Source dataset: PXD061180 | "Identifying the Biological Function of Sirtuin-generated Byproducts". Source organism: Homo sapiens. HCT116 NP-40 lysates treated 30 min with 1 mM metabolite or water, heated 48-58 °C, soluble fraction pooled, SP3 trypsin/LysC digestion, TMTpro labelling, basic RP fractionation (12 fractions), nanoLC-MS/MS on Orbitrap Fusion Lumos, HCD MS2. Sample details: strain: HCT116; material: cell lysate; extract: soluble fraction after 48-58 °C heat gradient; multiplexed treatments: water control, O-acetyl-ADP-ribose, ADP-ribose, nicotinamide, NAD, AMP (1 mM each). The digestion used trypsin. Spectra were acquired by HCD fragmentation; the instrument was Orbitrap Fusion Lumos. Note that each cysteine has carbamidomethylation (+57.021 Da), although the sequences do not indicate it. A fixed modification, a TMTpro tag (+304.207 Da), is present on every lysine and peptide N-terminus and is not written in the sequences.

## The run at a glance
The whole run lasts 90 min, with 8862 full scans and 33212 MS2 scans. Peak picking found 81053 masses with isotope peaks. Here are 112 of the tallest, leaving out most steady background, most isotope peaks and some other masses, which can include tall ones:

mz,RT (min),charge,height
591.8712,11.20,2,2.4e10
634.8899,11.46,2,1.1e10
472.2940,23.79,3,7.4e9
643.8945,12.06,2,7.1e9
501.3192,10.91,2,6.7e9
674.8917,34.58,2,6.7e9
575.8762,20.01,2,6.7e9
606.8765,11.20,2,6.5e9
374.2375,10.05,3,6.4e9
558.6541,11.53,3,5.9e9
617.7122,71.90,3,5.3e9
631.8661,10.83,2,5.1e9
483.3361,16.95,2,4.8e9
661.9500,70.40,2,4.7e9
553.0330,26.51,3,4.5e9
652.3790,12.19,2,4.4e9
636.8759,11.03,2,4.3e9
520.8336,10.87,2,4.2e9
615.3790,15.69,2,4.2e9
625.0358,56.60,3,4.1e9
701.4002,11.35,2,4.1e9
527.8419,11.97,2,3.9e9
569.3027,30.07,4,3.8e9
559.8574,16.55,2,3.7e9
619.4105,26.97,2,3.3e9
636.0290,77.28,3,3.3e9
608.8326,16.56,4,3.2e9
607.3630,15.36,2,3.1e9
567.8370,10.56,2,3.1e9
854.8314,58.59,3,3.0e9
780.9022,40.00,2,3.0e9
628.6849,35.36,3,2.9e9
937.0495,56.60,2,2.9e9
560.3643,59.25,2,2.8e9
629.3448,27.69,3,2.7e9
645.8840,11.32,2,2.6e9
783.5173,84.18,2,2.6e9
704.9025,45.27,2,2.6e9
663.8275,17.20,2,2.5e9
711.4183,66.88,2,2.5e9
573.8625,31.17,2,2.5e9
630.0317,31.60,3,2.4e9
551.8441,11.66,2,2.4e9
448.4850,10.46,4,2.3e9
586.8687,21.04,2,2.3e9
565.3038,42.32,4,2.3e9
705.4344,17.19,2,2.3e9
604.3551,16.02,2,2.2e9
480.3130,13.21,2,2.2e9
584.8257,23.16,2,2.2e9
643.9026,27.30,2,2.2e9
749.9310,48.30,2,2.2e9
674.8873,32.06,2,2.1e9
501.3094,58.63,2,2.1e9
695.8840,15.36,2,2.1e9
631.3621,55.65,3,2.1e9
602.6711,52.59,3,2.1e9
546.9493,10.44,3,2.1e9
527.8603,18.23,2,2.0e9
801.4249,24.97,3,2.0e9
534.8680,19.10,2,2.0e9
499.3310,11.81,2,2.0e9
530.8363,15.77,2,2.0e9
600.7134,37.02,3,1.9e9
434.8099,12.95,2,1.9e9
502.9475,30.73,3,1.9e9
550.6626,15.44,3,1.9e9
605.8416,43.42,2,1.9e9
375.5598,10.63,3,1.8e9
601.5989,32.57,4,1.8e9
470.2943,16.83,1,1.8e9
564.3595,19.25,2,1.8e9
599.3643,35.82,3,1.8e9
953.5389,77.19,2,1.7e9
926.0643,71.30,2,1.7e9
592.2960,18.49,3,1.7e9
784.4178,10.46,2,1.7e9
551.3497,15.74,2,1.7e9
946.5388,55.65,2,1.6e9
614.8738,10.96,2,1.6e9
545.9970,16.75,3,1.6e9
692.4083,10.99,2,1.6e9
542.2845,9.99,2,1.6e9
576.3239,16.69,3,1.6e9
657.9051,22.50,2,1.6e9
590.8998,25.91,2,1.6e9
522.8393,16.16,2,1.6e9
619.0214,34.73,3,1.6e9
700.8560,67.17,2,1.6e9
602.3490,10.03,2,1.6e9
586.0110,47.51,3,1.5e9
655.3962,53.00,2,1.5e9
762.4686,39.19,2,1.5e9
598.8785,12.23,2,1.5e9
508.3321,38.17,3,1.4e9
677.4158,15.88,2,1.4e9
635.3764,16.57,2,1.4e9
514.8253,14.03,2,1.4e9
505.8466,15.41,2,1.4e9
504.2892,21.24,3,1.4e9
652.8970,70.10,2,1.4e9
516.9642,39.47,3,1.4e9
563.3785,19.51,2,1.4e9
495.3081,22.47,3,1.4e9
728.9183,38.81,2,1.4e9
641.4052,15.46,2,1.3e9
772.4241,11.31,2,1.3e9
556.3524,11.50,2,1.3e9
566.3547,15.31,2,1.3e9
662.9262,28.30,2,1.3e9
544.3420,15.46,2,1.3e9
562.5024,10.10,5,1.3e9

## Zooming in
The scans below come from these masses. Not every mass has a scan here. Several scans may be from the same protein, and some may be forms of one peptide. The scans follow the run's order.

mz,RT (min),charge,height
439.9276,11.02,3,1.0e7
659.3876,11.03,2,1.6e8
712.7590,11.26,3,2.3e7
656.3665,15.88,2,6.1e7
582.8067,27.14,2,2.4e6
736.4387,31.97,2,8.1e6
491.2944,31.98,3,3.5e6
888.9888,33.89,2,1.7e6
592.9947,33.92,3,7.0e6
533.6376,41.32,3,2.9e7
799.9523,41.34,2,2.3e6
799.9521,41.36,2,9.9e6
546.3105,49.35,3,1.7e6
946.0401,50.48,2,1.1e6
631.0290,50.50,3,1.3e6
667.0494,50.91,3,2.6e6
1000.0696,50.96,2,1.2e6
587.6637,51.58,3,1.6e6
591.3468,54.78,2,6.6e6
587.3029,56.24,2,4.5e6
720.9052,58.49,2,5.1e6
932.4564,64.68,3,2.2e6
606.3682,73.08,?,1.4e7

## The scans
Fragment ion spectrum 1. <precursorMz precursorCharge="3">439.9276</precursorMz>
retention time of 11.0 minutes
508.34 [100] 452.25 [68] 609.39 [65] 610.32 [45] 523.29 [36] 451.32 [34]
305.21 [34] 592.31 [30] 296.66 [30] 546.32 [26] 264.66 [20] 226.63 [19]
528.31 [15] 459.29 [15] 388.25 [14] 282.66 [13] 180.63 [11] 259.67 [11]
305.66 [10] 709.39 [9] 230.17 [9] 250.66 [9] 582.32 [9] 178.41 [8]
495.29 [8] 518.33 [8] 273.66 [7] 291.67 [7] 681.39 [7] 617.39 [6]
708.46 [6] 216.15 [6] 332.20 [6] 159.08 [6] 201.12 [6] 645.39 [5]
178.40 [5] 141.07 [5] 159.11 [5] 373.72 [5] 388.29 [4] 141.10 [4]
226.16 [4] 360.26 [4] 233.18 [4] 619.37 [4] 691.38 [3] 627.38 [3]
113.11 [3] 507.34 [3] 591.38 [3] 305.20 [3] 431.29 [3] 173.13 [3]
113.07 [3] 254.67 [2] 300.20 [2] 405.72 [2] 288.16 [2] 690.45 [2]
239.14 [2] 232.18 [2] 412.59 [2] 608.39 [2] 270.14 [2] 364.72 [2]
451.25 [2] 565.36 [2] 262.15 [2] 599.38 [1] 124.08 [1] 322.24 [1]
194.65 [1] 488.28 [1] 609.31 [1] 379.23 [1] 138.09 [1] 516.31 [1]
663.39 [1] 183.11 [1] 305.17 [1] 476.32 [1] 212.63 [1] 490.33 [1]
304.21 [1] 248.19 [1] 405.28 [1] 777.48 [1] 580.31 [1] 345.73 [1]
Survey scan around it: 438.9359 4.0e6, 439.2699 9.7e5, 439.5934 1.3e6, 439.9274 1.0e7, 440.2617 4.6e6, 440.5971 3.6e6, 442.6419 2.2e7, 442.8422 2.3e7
Fragment matches:
AS-H2O internal	141.07
AS internal	159.08
VT-CO internal	173.13
VT-H2O internal	183.11
VT internal	201.12
y_1(2+)	226.16
y_2(2+)	254.67
SVT-H2O internal	270.14
SVT internal	288.16
y_3(2+)	305.20
intact tag	305.21
y_4-H2O(2+)	345.73
y_1	451.32
b_1	452.25
b_2-CH4SO	459.29
y_2-H2O	490.33
a_2	495.29
y_2	508.34
b_2	523.29
b_3-CH4SO	546.32
a_3	582.32
y_3-H2O	591.38
b_3-H2O	592.31
y_3	609.39
b_3	610.32
b_4-CH4SO	645.39
a_4	681.39
y_4-H2O	690.45
b_4-H2O	691.38
y_4	708.46
b_4	709.39
y_5-H2O	777.48
ID: M[Oxidation]ASVTGK
Certainty: firm, 99%
Protein: Glycerol-3-phosphate dehydrogenase, mitochondrial (GPD2, P43304)

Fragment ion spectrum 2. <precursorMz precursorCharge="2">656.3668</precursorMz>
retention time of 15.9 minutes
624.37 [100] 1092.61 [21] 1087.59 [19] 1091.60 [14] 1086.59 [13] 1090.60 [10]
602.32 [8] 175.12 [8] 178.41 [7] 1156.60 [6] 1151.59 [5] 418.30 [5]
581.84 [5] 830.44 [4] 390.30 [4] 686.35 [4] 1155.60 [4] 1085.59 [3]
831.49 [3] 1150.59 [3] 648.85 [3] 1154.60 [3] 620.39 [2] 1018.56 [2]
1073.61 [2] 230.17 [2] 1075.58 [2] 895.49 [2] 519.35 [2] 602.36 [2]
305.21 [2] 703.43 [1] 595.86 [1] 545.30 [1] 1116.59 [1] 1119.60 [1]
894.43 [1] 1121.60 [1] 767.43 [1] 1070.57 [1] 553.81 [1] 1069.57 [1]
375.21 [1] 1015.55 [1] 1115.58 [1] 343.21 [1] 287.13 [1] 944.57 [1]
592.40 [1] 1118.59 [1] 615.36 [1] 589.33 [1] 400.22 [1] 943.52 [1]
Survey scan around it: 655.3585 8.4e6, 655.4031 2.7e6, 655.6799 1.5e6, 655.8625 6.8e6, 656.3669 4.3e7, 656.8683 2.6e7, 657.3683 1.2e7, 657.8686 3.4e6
Fragment matches:
y_1	175.12
y_2-NH3	287.13
intact tag	305.21
a_1	390.30
y_3-NH3	400.22
b_1	418.30
b_2	519.35
y_4	545.30
a_3	592.40
b_3	620.39
precursor-CH4SO(2+)	624.37
b_4-CH4SO	703.43
b_4	767.43
y_7-CH4SO	830.44
b_5-CH4SO	831.49
y_7	894.43
b_5	895.49
b_6-CH4SO	944.57
b_7-CH4SO	1073.61
b_7-H2O	1119.60
ID: ITTM[Oxidation]QLER
Certainty: good, 90%
Protein: Eukaryotic translation initiation factor 3 subunit A (EIF3A, Q14152)

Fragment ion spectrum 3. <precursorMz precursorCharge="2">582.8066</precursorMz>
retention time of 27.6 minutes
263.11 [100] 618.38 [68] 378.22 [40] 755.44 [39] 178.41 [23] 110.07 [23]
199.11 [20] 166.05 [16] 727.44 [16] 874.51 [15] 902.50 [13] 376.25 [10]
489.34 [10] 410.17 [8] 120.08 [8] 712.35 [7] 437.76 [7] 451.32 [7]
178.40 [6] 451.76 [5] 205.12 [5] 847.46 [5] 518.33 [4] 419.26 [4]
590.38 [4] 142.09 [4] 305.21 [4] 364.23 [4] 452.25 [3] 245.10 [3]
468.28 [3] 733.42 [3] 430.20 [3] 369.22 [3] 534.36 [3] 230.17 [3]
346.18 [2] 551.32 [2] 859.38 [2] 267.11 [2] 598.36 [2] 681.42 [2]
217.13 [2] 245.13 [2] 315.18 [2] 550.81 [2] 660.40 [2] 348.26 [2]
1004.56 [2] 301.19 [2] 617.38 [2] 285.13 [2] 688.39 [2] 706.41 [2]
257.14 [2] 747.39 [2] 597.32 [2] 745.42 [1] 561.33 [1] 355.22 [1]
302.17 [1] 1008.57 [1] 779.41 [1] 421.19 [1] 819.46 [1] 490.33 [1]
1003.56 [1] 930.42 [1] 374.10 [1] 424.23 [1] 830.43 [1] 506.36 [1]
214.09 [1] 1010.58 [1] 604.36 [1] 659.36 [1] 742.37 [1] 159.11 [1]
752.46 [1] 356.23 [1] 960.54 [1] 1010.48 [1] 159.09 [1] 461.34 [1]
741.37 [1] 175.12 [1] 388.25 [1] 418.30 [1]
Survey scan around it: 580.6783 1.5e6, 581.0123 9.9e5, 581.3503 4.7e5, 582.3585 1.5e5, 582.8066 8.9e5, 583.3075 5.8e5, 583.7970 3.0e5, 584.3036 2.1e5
Fragment matches:
Imm-H	110.07
Imm-F	120.08
y_1	166.05
y_2-CH4SO	199.11
FP-CO internal	217.13
y_2-H2O	245.10
FP internal	245.13
HF-CO internal	257.14
y_2	263.11
EH internal	267.11
HF internal	285.13
intact tag	305.21
y_3-CH4SO	346.18
a_1	348.26
b_4-H2O(2+)	369.22
b_1	376.25
b_4(2+)	378.22
y_3	410.17
b_5(2+)	451.76
a_2	461.34
b_2	489.34
precursor-CH4SO(2+)	550.81
a_3	590.38
b_3	618.38
a_4	727.44
b_4	755.44
a_5	874.51
b_5	902.50
ID: ALEHFPM[Oxidation]
Certainty: firm, 98%
Protein: Glycerol-3-phosphate dehydrogenase, mitochondrial (GPD2, P43304)

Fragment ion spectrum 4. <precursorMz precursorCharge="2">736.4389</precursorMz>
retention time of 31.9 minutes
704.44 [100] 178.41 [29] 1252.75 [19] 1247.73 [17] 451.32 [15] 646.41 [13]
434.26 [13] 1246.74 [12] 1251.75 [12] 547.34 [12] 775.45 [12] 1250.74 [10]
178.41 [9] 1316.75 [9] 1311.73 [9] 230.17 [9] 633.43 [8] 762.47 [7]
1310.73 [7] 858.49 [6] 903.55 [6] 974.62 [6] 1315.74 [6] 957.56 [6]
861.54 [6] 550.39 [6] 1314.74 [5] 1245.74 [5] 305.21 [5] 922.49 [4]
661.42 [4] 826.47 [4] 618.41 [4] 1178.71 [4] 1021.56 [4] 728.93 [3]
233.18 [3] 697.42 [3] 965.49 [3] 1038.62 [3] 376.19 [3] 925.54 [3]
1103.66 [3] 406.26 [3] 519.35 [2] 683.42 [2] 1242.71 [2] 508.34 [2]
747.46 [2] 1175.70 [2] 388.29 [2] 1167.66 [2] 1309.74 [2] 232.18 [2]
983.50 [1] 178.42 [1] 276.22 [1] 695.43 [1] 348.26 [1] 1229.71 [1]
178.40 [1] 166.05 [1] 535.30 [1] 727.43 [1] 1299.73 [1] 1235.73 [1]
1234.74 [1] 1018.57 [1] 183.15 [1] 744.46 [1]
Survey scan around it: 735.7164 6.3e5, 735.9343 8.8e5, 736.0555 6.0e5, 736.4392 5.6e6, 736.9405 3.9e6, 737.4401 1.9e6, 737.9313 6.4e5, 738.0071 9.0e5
Fragment matches:
intact tag	305.21
a_1	406.26
b_1	434.26
y_1	451.32
a_2	519.35
b_2	547.34
y_2	550.39
a_3	618.41
y_3-CH4SO	633.43
b_3	646.41
y_3	697.42
precursor-CH4SO(2+)	704.44
precursor-H2O(2+)	727.43
a_4	747.46
y_4-CH4SO	762.47
b_4	775.45
y_4	826.47
b_5-CH4SO	858.49
y_5-CH4SO	861.54
b_5	922.49
y_5	925.54
b_6-CH4SO	957.56
y_6-CH4SO	974.62
b_6	1021.56
y_6	1038.62
ID: ELVEM[Oxidation]VK
Certainty: firm, 99%
Protein: DnaJ homolog subfamily C member 2 (DNAJC2, Q99543)

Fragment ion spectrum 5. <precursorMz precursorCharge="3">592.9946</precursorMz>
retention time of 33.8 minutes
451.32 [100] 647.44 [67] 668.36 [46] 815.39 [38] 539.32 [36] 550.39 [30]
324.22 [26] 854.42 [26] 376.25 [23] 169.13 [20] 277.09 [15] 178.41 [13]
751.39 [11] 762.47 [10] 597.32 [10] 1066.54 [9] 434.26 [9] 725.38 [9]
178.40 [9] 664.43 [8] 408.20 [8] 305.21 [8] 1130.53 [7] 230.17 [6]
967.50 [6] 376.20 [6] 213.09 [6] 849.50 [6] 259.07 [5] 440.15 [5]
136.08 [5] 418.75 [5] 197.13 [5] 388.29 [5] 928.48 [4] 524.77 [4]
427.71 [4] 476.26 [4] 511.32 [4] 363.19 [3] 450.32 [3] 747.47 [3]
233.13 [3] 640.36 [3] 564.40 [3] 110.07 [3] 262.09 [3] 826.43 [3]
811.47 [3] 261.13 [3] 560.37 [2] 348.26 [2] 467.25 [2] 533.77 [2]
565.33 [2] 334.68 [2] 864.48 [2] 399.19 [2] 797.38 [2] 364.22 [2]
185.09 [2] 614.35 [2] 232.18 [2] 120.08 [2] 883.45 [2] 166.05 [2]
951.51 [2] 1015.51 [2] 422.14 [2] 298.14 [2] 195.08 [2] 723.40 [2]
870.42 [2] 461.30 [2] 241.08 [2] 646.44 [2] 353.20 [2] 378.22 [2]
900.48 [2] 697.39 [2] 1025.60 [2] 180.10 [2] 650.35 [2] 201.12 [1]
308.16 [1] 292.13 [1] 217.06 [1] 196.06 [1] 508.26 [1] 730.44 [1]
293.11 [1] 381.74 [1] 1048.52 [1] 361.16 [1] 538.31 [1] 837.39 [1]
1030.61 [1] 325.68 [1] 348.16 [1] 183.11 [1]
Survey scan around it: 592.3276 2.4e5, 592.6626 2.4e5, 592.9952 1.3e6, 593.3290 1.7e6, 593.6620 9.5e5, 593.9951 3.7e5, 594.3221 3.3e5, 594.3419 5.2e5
Fragment matches:
Imm-Y	136.08
PV-CO internal	169.13
LS-H2O internal	183.11
DP-CO internal	185.09
PV internal	197.13
LS internal	201.12
DP internal	213.09
M[Oxidation]L-CO internal	233.13
EM[Oxidation]-H2O internal	259.07
M[Oxidation]L internal	261.13
EM[Oxidation] internal	277.09
YE internal	293.11
intact tag	305.21
y_3(2+)	324.22
M[Oxidation]LS internal	348.16
a_1	348.26
b_1	376.25
y_4(2+)	381.74
YEM[Oxidation]-H2O internal	422.14
YEM[Oxidation] internal	440.15
y_1	451.32
a_2	511.32
b_2	539.32
y_2	550.39
a_3	640.36
y_3	647.44
b_3-H2O	650.35
b_3	668.36
b_4-CH4SO	751.39
y_4	762.47
b_4-H2O	797.38
b_4	815.39
y_5	849.50
b_5-CH4SO	864.48
a_5	900.48
b_5	928.48
b_6-CH4SO	951.51
b_6	1015.51
b_7-CH4SO	1066.54
b_7	1130.53
ID: AYEM[Oxidation]LSDPVK
Certainty: firm, 99%
Protein: DnaJ homolog subfamily C member 2 (DNAJC2, Q99543)
Another precursor seems to contribute: EYQELM[Oxidation]NVK (3+), giving b_2 597.32, y_3 664.43, b_3 725.38, y_4 811.47, b_4 854.42, b_5 967.50

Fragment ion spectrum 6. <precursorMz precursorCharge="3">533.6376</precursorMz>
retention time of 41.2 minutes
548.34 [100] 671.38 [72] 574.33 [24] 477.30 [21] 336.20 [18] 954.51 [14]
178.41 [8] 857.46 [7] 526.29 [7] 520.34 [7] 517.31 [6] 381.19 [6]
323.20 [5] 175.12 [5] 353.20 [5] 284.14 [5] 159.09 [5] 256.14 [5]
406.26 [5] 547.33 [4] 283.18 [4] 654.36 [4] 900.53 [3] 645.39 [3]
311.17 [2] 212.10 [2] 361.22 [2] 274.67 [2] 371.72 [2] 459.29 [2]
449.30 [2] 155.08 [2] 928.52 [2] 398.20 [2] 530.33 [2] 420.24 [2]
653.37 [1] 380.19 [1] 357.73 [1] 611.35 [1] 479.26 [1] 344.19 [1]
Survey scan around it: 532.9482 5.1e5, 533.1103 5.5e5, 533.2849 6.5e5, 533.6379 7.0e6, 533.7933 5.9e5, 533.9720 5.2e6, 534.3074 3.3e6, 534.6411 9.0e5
Fragment matches:
PG internal	155.08
Imm-W	159.09
y_1	175.12
PGG internal	212.10
PW-CO internal	256.14
PW internal	284.14
PGGV internal	311.17
y_7(2+)	336.20
y_3-NH3	344.19
y_3	361.22
PPW internal	381.19
PGGVS internal	398.20
b_1	406.26
a_2	449.30
b_2-H2O	459.29
b_2	477.30
y_5	517.31
a_3	520.34
y_10(2+)	526.29
b_3-H2O	530.33
b_3	548.34
y_6	574.33
b_4	645.39
y_7-H2O	653.37
y_7-NH3	654.36
y_7	671.38
y_8	857.46
a_6	900.53
b_6	928.52
y_9	954.51
ID: TAAPPWPGGVSVR
Certainty: firm, 99%
Protein: Rab-like protein 6 (RABL6, Q3YEC7)

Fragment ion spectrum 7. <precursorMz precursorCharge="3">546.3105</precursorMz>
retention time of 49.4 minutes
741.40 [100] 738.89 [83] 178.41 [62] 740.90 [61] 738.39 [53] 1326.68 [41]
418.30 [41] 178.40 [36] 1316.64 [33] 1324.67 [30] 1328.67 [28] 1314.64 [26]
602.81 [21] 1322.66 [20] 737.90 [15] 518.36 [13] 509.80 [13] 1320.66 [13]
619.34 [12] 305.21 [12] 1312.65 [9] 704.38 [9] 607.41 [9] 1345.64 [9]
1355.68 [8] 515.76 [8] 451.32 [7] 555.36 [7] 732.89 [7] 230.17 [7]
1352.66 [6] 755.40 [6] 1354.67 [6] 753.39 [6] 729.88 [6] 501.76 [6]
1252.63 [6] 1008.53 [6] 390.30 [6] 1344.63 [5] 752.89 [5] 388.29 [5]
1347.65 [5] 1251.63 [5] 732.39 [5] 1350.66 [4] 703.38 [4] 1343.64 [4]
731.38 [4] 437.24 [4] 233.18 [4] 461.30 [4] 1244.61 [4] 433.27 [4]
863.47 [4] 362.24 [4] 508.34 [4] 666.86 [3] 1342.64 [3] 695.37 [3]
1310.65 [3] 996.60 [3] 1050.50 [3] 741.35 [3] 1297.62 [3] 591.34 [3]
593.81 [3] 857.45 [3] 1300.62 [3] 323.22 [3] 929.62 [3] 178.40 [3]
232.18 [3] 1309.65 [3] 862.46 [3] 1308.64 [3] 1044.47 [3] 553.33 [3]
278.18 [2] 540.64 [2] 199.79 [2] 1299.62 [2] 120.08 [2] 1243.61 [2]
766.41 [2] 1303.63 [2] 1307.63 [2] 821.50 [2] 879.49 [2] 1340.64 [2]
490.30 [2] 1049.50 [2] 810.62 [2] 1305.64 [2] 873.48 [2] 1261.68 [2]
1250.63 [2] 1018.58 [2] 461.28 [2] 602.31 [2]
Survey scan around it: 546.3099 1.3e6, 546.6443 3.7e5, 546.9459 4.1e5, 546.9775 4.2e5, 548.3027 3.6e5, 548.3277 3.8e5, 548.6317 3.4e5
Fragment matches:
Imm-F	120.08
intact tag	305.21
y_1	451.32
b_2	490.30
y_2	508.34
y_6(2+)	509.80
precursor-NH3(3+)	540.64
a_3	591.34
b_3-NH3	602.31
y_3	607.41
b_3	619.34
y_4-NH3	741.40
b_4	766.41
b_5-NH3	862.46
b_5	879.49
y_6	1018.58
y_8	1261.68
ID: ANEFLEVGK with a sodium ion in place of a proton (+21.982 Da); the site is not settled
Certainty: good, 90%
Protein: Eukaryotic translation initiation factor 3 subunit A (EIF3A, Q14152)

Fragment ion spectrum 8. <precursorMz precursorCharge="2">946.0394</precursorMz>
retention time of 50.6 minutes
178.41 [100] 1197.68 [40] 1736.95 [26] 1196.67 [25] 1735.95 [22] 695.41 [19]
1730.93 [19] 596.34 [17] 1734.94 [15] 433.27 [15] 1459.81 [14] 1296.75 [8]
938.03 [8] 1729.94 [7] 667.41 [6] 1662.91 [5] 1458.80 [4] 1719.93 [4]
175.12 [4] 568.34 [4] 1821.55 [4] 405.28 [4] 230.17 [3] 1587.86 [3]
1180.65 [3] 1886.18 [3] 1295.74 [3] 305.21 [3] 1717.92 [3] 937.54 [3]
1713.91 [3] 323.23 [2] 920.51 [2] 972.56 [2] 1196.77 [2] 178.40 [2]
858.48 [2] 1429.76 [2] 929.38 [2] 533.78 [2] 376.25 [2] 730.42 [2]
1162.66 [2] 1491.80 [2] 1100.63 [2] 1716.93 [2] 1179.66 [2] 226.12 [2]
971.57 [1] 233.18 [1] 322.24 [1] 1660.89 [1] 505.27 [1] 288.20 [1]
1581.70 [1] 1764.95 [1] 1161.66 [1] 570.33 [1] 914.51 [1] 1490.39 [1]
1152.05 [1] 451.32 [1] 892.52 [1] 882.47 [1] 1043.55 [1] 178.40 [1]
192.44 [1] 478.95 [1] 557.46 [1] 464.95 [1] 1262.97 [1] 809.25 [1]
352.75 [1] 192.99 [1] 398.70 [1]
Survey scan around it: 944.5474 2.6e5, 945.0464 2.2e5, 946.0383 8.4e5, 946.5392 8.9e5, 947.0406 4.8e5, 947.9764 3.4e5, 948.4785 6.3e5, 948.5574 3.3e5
Fragment matches:
y_1	175.12
y_2	288.20
intact tag	305.21
a_1	405.28
b_1	433.27
a_2	568.34
b_2	596.34
a_3	667.41
b_3	695.41
y_6	730.42
y_7	858.48
a_5	892.52
b_5	920.51
precursor-NH3(2+)	937.54
y_8	971.57
b_7	1161.66
b_7 13C	1162.66
y_10-NH3	1179.66
y_10	1196.67
y_11	1295.74
y_12	1458.80
ID: QYVPQLQNNTILR
Certainty: firm, 99%
Protein: Eukaryotic translation initiation factor 3 subunit A (EIF3A, Q14152)

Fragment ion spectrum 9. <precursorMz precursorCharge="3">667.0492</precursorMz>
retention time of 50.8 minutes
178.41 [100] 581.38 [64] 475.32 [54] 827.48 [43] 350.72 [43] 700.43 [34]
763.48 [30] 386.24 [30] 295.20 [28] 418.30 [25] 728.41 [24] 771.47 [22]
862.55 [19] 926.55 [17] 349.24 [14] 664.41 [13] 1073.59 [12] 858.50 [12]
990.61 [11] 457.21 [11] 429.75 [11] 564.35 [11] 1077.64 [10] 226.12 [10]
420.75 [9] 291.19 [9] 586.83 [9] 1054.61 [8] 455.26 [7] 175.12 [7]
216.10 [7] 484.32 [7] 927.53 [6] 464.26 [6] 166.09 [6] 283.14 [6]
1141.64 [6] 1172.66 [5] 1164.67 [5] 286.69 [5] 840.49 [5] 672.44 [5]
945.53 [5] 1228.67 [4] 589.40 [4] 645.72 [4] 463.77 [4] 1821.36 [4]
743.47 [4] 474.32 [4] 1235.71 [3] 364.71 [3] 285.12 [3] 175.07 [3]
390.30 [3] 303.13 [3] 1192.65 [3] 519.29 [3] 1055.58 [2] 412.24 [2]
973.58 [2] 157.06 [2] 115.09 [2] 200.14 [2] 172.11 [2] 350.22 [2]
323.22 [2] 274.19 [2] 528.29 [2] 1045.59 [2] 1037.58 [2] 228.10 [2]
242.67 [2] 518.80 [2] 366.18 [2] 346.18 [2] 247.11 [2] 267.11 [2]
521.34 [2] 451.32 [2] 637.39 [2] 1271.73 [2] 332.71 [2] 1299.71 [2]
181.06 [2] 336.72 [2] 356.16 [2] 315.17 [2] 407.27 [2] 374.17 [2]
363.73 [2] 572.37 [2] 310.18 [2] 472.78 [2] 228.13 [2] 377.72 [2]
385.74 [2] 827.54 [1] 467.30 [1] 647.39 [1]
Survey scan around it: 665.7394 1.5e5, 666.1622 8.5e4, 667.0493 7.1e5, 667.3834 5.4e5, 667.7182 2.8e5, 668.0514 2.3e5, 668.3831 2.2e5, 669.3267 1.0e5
Fragment matches:
SS-H2O internal	157.06
SS internal	175.07
y_1	175.12
QV-CO internal	200.14
SQ internal	216.10
PQ internal	226.12
QV internal	228.13
y_4(2+)	242.67
VM[Oxidation] internal	247.11
y_2	274.19
GPQ internal	283.14
SSQ-H2O internal	285.12
y_5(2+)	291.19
SSQ internal	303.13
SQV internal	315.17
y_6-CH4SO(2+)	332.71
VVM[Oxidation] internal	346.18
y_6(2+)	364.71
QASS internal	374.17
a_1	390.30
PPLV internal	407.27
b_1	418.30
y_4-NH3	467.30
b_2	475.32
y_4	484.32
y_5-NH3	564.35
b_3	572.37
y_5	581.38
precursor-CH4SO(3+)	645.72
y_6-CH4SO	664.41
a_4	672.44
b_4	700.43
y_6	728.41
a_5	743.47
y_7-CH4SO	763.48
b_5	771.47
y_7	827.48
b_6-H2O	840.49
b_6	858.50
y_8-CH4SO	862.55
y_8	926.55
b_7-H2O	927.53
b_7	945.53
y_9-CH4SO	990.61
y_9-NH3	1037.58
a_8	1045.59
y_9	1054.61
b_8-H2O	1055.58
b_8	1073.59
y_10-CH4SO	1077.64
y_10	1141.64
y_11-CH4SO	1164.67
b_9	1172.66
y_11	1228.67
y_12-CH4SO	1235.71
b_10	1271.73
y_12	1299.71
ID: LGPQASSQVVM[Oxidation]PPLVR
Certainty: firm, 99%
Protein: Transcriptional repressor p66-alpha (GATAD2A, Q86YP4)

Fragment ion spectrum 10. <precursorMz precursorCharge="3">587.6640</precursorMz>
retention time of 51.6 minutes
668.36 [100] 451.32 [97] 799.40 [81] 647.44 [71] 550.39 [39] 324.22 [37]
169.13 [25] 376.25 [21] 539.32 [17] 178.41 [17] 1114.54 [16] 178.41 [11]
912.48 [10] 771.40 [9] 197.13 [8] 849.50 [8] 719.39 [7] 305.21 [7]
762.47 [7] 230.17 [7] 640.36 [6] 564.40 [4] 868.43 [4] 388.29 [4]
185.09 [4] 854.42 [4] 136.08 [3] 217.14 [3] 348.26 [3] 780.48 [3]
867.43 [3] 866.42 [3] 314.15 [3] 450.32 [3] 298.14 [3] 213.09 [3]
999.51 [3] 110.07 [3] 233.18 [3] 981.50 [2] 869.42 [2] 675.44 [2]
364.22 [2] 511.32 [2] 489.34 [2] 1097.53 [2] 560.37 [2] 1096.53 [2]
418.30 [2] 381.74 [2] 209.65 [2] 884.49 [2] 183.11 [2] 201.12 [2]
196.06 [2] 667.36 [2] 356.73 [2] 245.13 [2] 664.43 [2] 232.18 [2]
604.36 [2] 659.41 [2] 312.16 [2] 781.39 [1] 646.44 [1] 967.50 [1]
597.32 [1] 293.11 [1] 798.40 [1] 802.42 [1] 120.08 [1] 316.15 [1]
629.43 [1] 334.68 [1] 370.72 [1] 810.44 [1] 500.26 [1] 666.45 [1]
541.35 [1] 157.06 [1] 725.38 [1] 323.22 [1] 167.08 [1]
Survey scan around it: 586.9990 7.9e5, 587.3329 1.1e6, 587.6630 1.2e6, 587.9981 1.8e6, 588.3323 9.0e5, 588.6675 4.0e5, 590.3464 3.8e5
Against scan 5, the neutral mass is about 15.99 Da lighter. Recurring here: that scan's b_3, y_1, y_2, y_3, y_3(2+), y_4, y_4(2+) and y_5. Moved by the same mass: scan 5's b_4 to 799.40, b_5 to 912.48, b_6 to 999.51, b_7 to 1114.54.
Fragment matches:
Imm-Y	136.08
PV-CO internal	169.13
LS-H2O internal	183.11
DP-CO internal	185.09
PV internal	197.13
LS internal	201.12
DP internal	213.09
ML-CO internal	217.14
ML internal	245.13
YE internal	293.11
LSD-H2O internal	298.14
intact tag	305.21
DPV internal	312.16
LSD internal	316.15
y_3(2+)	324.22
a_1	348.26
b_1	376.25
y_4(2+)	381.74
y_1	451.32
a_2	511.32
b_2	539.32
y_2	550.39
y_3-H2O	629.43
a_3	640.36
y_3	647.44
b_3	668.36
y_4	762.47
a_4	771.40
b_4-H2O	781.39
b_4	799.40
y_5	849.50
a_5	884.49
b_5	912.48
b_6-H2O	981.50
b_6	999.51
b_7-H2O	1096.53
b_7-H2O 13C	1097.53
b_7	1114.54
ID: AYEMLSDPVK
Certainty: firm, 99%
Protein: DnaJ homolog subfamily C member 2 (DNAJC2, Q99543)

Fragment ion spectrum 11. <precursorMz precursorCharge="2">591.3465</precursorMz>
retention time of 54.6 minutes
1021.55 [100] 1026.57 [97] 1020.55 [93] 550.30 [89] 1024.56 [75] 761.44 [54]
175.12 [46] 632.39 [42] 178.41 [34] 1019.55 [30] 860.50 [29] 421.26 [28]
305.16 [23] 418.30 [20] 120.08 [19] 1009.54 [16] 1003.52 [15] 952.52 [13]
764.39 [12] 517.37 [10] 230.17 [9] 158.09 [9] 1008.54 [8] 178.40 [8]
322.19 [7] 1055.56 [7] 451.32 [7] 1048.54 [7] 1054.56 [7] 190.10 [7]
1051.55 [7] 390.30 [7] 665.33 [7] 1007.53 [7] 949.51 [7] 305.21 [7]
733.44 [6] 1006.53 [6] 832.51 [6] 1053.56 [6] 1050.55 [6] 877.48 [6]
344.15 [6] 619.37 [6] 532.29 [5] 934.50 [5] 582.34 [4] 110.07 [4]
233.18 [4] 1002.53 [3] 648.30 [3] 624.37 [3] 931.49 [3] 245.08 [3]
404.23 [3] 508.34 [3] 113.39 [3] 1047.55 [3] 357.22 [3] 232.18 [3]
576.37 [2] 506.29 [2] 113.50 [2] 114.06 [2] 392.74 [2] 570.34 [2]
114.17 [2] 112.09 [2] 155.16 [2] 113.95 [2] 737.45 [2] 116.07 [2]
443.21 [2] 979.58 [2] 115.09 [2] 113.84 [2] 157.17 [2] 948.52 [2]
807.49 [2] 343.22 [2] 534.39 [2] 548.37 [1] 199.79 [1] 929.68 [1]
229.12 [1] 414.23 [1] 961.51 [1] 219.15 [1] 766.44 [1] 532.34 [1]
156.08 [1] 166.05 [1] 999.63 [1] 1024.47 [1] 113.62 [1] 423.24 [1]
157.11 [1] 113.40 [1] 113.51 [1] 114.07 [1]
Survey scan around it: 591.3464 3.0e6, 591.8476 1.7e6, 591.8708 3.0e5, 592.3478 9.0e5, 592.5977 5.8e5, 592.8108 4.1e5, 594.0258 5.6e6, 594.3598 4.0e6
Fragment matches:
Imm-R-NH3	112.09
Imm-F	120.08
y_1-H2O	157.11
y_1-NH3	158.09
y_1	175.12
y_2-NH3	305.16
intact tag	305.21
y_2	322.19
VDE internal	344.15
a_1	390.30
y_3-NH3	404.23
b_1	418.30
y_3	421.26
VDEV internal	443.21
b_2	517.37
y_4-H2O	532.29
y_4	550.30
precursor-H2O(2+)	582.34
b_3	632.39
y_5-NH3	648.30
y_5	665.33
a_4	733.44
b_4	761.44
y_6	764.39
a_5	832.51
b_5	860.50
ID: LVDEVFR
Certainty: firm, 99%
Protein: Replication protein A 32 kDa subunit (RPA2, P15927)

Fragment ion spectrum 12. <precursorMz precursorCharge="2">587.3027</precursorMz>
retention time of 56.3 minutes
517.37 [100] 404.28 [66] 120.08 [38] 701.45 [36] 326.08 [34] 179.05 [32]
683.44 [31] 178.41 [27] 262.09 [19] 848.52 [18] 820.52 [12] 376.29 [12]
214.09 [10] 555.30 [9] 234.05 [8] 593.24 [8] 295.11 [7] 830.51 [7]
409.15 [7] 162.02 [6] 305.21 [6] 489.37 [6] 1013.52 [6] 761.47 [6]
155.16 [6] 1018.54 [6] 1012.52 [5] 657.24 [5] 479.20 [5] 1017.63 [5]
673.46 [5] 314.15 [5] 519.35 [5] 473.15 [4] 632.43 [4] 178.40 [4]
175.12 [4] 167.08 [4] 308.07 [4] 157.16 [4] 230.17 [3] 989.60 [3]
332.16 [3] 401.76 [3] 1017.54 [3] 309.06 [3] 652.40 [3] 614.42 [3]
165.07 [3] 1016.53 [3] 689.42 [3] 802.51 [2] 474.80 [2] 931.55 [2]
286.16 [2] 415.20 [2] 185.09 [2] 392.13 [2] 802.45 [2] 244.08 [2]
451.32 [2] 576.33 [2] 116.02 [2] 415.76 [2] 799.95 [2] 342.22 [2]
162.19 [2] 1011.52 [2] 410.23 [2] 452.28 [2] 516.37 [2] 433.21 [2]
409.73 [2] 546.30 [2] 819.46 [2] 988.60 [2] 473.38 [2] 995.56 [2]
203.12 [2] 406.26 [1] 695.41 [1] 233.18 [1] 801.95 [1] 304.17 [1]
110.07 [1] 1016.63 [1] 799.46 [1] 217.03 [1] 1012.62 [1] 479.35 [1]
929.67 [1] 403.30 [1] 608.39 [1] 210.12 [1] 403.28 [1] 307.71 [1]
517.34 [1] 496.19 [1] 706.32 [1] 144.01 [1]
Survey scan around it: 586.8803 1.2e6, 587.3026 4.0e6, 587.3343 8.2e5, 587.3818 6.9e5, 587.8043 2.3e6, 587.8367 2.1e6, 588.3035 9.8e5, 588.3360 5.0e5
Fragment matches:
Imm-F	120.08
PS-H2O internal	167.08
y_1	179.05
PS internal	185.09
y_2-CH4SO	262.09
FM[Oxidation] internal	295.11
intact tag	305.21
y_2-H2O	308.07
PSF-H2O internal	314.15
y_2	326.08
PSF internal	332.16
a_1	376.29
b_1	404.28
y_3-CH4SO	409.15
y_3	473.15
PSFM[Oxidation] internal	479.20
a_2	489.37
y_4-CH4SO	496.19
b_2	517.37
precursor-CH4SO(2+)	555.30
y_5-CH4SO	593.24
b_3	614.42
y_5	657.24
a_4	673.46
b_4-H2O	683.44
b_4	701.45
y_6-CH4SO	706.32
a_5	820.52
b_5-H2O	830.51
b_5	848.52
b_6-CH4SO	931.55
b_6	995.56
ID: VIPSFM[Oxidation]C
Certainty: firm, 99%
Protein: Peptidyl-prolyl cis-trans isomerase F, mitochondrial (PPIF, P30405)

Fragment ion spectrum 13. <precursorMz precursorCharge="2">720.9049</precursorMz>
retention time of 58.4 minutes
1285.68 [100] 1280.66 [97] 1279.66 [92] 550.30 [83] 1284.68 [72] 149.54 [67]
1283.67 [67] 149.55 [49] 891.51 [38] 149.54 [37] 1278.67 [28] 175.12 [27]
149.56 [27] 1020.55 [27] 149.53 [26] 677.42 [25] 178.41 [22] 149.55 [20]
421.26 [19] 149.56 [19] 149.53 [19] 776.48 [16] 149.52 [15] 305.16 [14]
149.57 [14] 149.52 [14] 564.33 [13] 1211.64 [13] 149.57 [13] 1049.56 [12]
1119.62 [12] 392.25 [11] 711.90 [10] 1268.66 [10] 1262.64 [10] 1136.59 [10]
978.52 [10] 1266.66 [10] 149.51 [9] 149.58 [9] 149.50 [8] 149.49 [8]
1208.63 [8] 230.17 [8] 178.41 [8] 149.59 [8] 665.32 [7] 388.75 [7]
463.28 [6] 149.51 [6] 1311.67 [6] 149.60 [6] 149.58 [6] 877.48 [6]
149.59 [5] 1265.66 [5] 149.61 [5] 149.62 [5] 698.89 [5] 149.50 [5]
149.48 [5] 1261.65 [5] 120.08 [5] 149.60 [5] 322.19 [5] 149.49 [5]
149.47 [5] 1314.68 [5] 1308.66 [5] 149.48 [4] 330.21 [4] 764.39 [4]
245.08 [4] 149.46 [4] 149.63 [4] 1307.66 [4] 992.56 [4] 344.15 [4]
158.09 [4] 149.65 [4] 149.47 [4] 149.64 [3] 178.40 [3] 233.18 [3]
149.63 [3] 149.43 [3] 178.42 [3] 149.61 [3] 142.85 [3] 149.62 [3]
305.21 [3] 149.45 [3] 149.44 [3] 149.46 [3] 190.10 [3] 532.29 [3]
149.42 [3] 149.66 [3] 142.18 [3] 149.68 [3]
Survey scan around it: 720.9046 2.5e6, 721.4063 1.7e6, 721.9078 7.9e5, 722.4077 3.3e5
Relative to scan 11, this peptide measures about 259.12 Da heavier. Recurring here: scan 11's y_1, y_2, y_3, y_4, y_5 and y_6. Shifted by that mass: that scan's b_1 to 677.42 (b_4 here), b_2 to 776.48 (b_5 here), b_3 to 891.51 (b_6 here), b_4 to 1020.55 (b_7 here), b_5 to 1119.62 (b_8 here).
Fragment matches:
Imm-F	120.08
y_1-NH3	158.09
y_1	175.12
y_2-NH3	305.16
intact tag	305.21
y_2	322.19
VDE internal	344.15
b_1	392.25
y_3	421.26
b_2	463.28
y_4-H2O	532.29
y_4	550.30
b_3	564.33
y_5	665.32
b_4	677.42
precursor-H2O(2+)	711.90
y_6	764.39
b_5	776.48
y_7	877.48
b_6	891.51
y_8	978.52
a_7	992.56
b_7	1020.55
y_9	1049.56
b_8	1119.62
ID: SATLVDEVFR
Certainty: firm, 99%
Protein: Replication protein A 32 kDa subunit (RPA2, P15927)

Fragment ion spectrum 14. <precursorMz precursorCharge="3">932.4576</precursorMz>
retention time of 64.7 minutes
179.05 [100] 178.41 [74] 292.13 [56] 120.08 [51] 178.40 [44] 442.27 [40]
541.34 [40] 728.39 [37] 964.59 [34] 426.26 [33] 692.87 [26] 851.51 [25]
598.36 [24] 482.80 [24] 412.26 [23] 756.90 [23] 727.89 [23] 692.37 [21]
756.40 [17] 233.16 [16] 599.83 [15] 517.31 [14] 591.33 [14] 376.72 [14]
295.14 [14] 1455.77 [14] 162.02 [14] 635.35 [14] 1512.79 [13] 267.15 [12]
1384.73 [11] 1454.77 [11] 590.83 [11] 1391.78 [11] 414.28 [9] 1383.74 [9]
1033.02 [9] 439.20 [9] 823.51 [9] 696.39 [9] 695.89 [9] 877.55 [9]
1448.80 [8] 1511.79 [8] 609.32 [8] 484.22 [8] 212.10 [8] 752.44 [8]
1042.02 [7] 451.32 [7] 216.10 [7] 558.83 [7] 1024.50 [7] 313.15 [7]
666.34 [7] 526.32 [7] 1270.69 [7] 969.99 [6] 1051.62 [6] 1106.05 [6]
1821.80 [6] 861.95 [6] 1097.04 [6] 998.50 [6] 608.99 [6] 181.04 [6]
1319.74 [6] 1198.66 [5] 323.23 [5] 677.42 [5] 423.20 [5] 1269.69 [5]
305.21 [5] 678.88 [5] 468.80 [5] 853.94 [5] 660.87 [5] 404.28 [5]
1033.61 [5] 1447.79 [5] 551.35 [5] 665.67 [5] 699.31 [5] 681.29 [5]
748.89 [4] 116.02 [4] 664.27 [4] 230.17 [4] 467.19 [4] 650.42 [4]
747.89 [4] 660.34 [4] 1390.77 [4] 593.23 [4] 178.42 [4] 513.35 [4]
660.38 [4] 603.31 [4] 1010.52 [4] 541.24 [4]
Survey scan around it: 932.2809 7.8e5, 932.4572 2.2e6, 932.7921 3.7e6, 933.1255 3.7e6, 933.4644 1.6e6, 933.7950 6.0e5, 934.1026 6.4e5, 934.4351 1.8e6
Fragment matches:
Imm-F	120.08
y_1	179.05
PN internal	212.10
NT internal	216.10
FF-CO internal	267.15
y_2	292.13
FF internal	295.14
intact tag	305.21
PNT internal	313.15
b_5(2+)	376.72
a_1	414.28
QFF internal	423.20
b_6(2+)	426.26
y_3	439.20
b_1	442.27
b_7(2+)	482.80
PNTNG internal	484.22
a_2	513.35
b_8-H2O(2+)	517.31
b_8(2+)	526.32
b_2	541.34
b_9-H2O(2+)	590.83
b_9-H2O(2+) 13C	591.33
b_3	598.36
b_9(2+)	599.83
b_10(2+)	635.35
b_11(2+)	692.37
b_11(2+) 13C	692.87
b_12(2+)	727.89
b_12(2+) 13C	728.39
b_13-NH3(2+)	747.89
b_5	752.44
b_13(2+)	756.40
b_13(2+) 13C	756.90
a_6	823.51
b_6	851.51
b_15(2+)	861.95
b_7	964.59
b_19-NH3(2+)	1033.02
b_8-H2O	1033.61
b_8	1051.62
b_20-NH3(2+)	1097.04
b_9	1198.66
b_10	1269.69
b_10 13C	1270.69
b_11-CH4SO	1319.74
b_11	1383.74
b_11 13C	1384.73
b_12-CH4SO	1390.77
b_13-CH4SO	1447.79
b_12	1454.77
b_12 13C	1455.77
b_13	1511.79
b_13 13C	1512.79
ID: HVGPGVLSM[Oxidation]ANAGPNTNGSQFFIC
Certainty: firm, 99%
Protein: Peptidyl-prolyl cis-trans isomerase F, mitochondrial (PPIF, P30405)

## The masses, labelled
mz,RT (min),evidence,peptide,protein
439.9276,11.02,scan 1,M[Oxidation]ASVTGK,GPD2
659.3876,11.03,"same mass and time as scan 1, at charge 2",M[Oxidation]ASVTGK,GPD2
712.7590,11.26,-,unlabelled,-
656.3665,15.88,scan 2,ITTM[Oxidation]QLER,EIF3A
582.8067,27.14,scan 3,ALEHFPM[Oxidation],GPD2
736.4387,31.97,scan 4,ELVEM[Oxidation]VK,DNAJC2
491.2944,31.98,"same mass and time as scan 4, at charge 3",ELVEM[Oxidation]VK,DNAJC2
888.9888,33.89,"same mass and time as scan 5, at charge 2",AYEM[Oxidation]LSDPVK,DNAJC2
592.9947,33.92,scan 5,AYEM[Oxidation]LSDPVK,DNAJC2
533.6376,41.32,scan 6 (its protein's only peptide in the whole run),TAAPPWPGGVSVR,RABL6 (rests on one peptide)
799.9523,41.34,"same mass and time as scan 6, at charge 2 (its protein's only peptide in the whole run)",TAAPPWPGGVSVR,RABL6 (rests on one peptide)
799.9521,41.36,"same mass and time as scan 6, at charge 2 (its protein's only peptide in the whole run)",TAAPPWPGGVSVR,RABL6 (rests on one peptide)
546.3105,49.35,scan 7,ANEFLEVGK + a sodium ion in place of a proton (+21.982 Da) (site open),EIF3A
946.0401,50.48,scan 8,QYVPQLQNNTILR,EIF3A
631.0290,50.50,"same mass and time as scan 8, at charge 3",QYVPQLQNNTILR,EIF3A
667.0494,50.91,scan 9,LGPQASSQVVM[Oxidation]PPLVR,GATAD2A
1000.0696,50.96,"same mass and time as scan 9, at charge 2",LGPQASSQVVM[Oxidation]PPLVR,GATAD2A
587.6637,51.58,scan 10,AYEMLSDPVK,DNAJC2
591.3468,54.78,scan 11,LVDEVFR,RPA2
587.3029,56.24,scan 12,VIPSFM[Oxidation]C,PPIF
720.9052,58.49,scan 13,SATLVDEVFR,RPA2
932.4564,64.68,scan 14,HVGPGVLSM[Oxidation]ANAGPNTNGSQFFIC,PPIF
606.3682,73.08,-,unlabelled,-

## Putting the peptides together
- Scans 1 and 3: 2 peptides of Glycerol-3-phosphate dehydrogenase, mitochondrial (GPD2, P43304). These scans cover residues 200-206 and 511-517 of its 727 residues.
- Scans 2, 7 and 8: 3 peptides of Eukaryotic translation initiation factor 3 subunit A (EIF3A, Q14152). These scans cover residues 15-23, 426-438 and 733-740 of its 1382 residues.
- Scans 4, 5 and 10: 2 peptides of DnaJ homolog subfamily C member 2 (DNAJC2, Q99543). These scans cover residues 144-153 and 598-604 of its 621 residues.
- Scans 11 and 13: 2 peptides of Replication protein A 32 kDa subunit (RPA2, P15927). These scans cover residues 56-65 of its 270 residues.
- Scans 12 and 14: 2 peptides of Peptidyl-prolyl cis-trans isomerase F, mitochondrial (PPIF, P30405). These scans cover residues 98-104 and 134-157 of its 207 residues.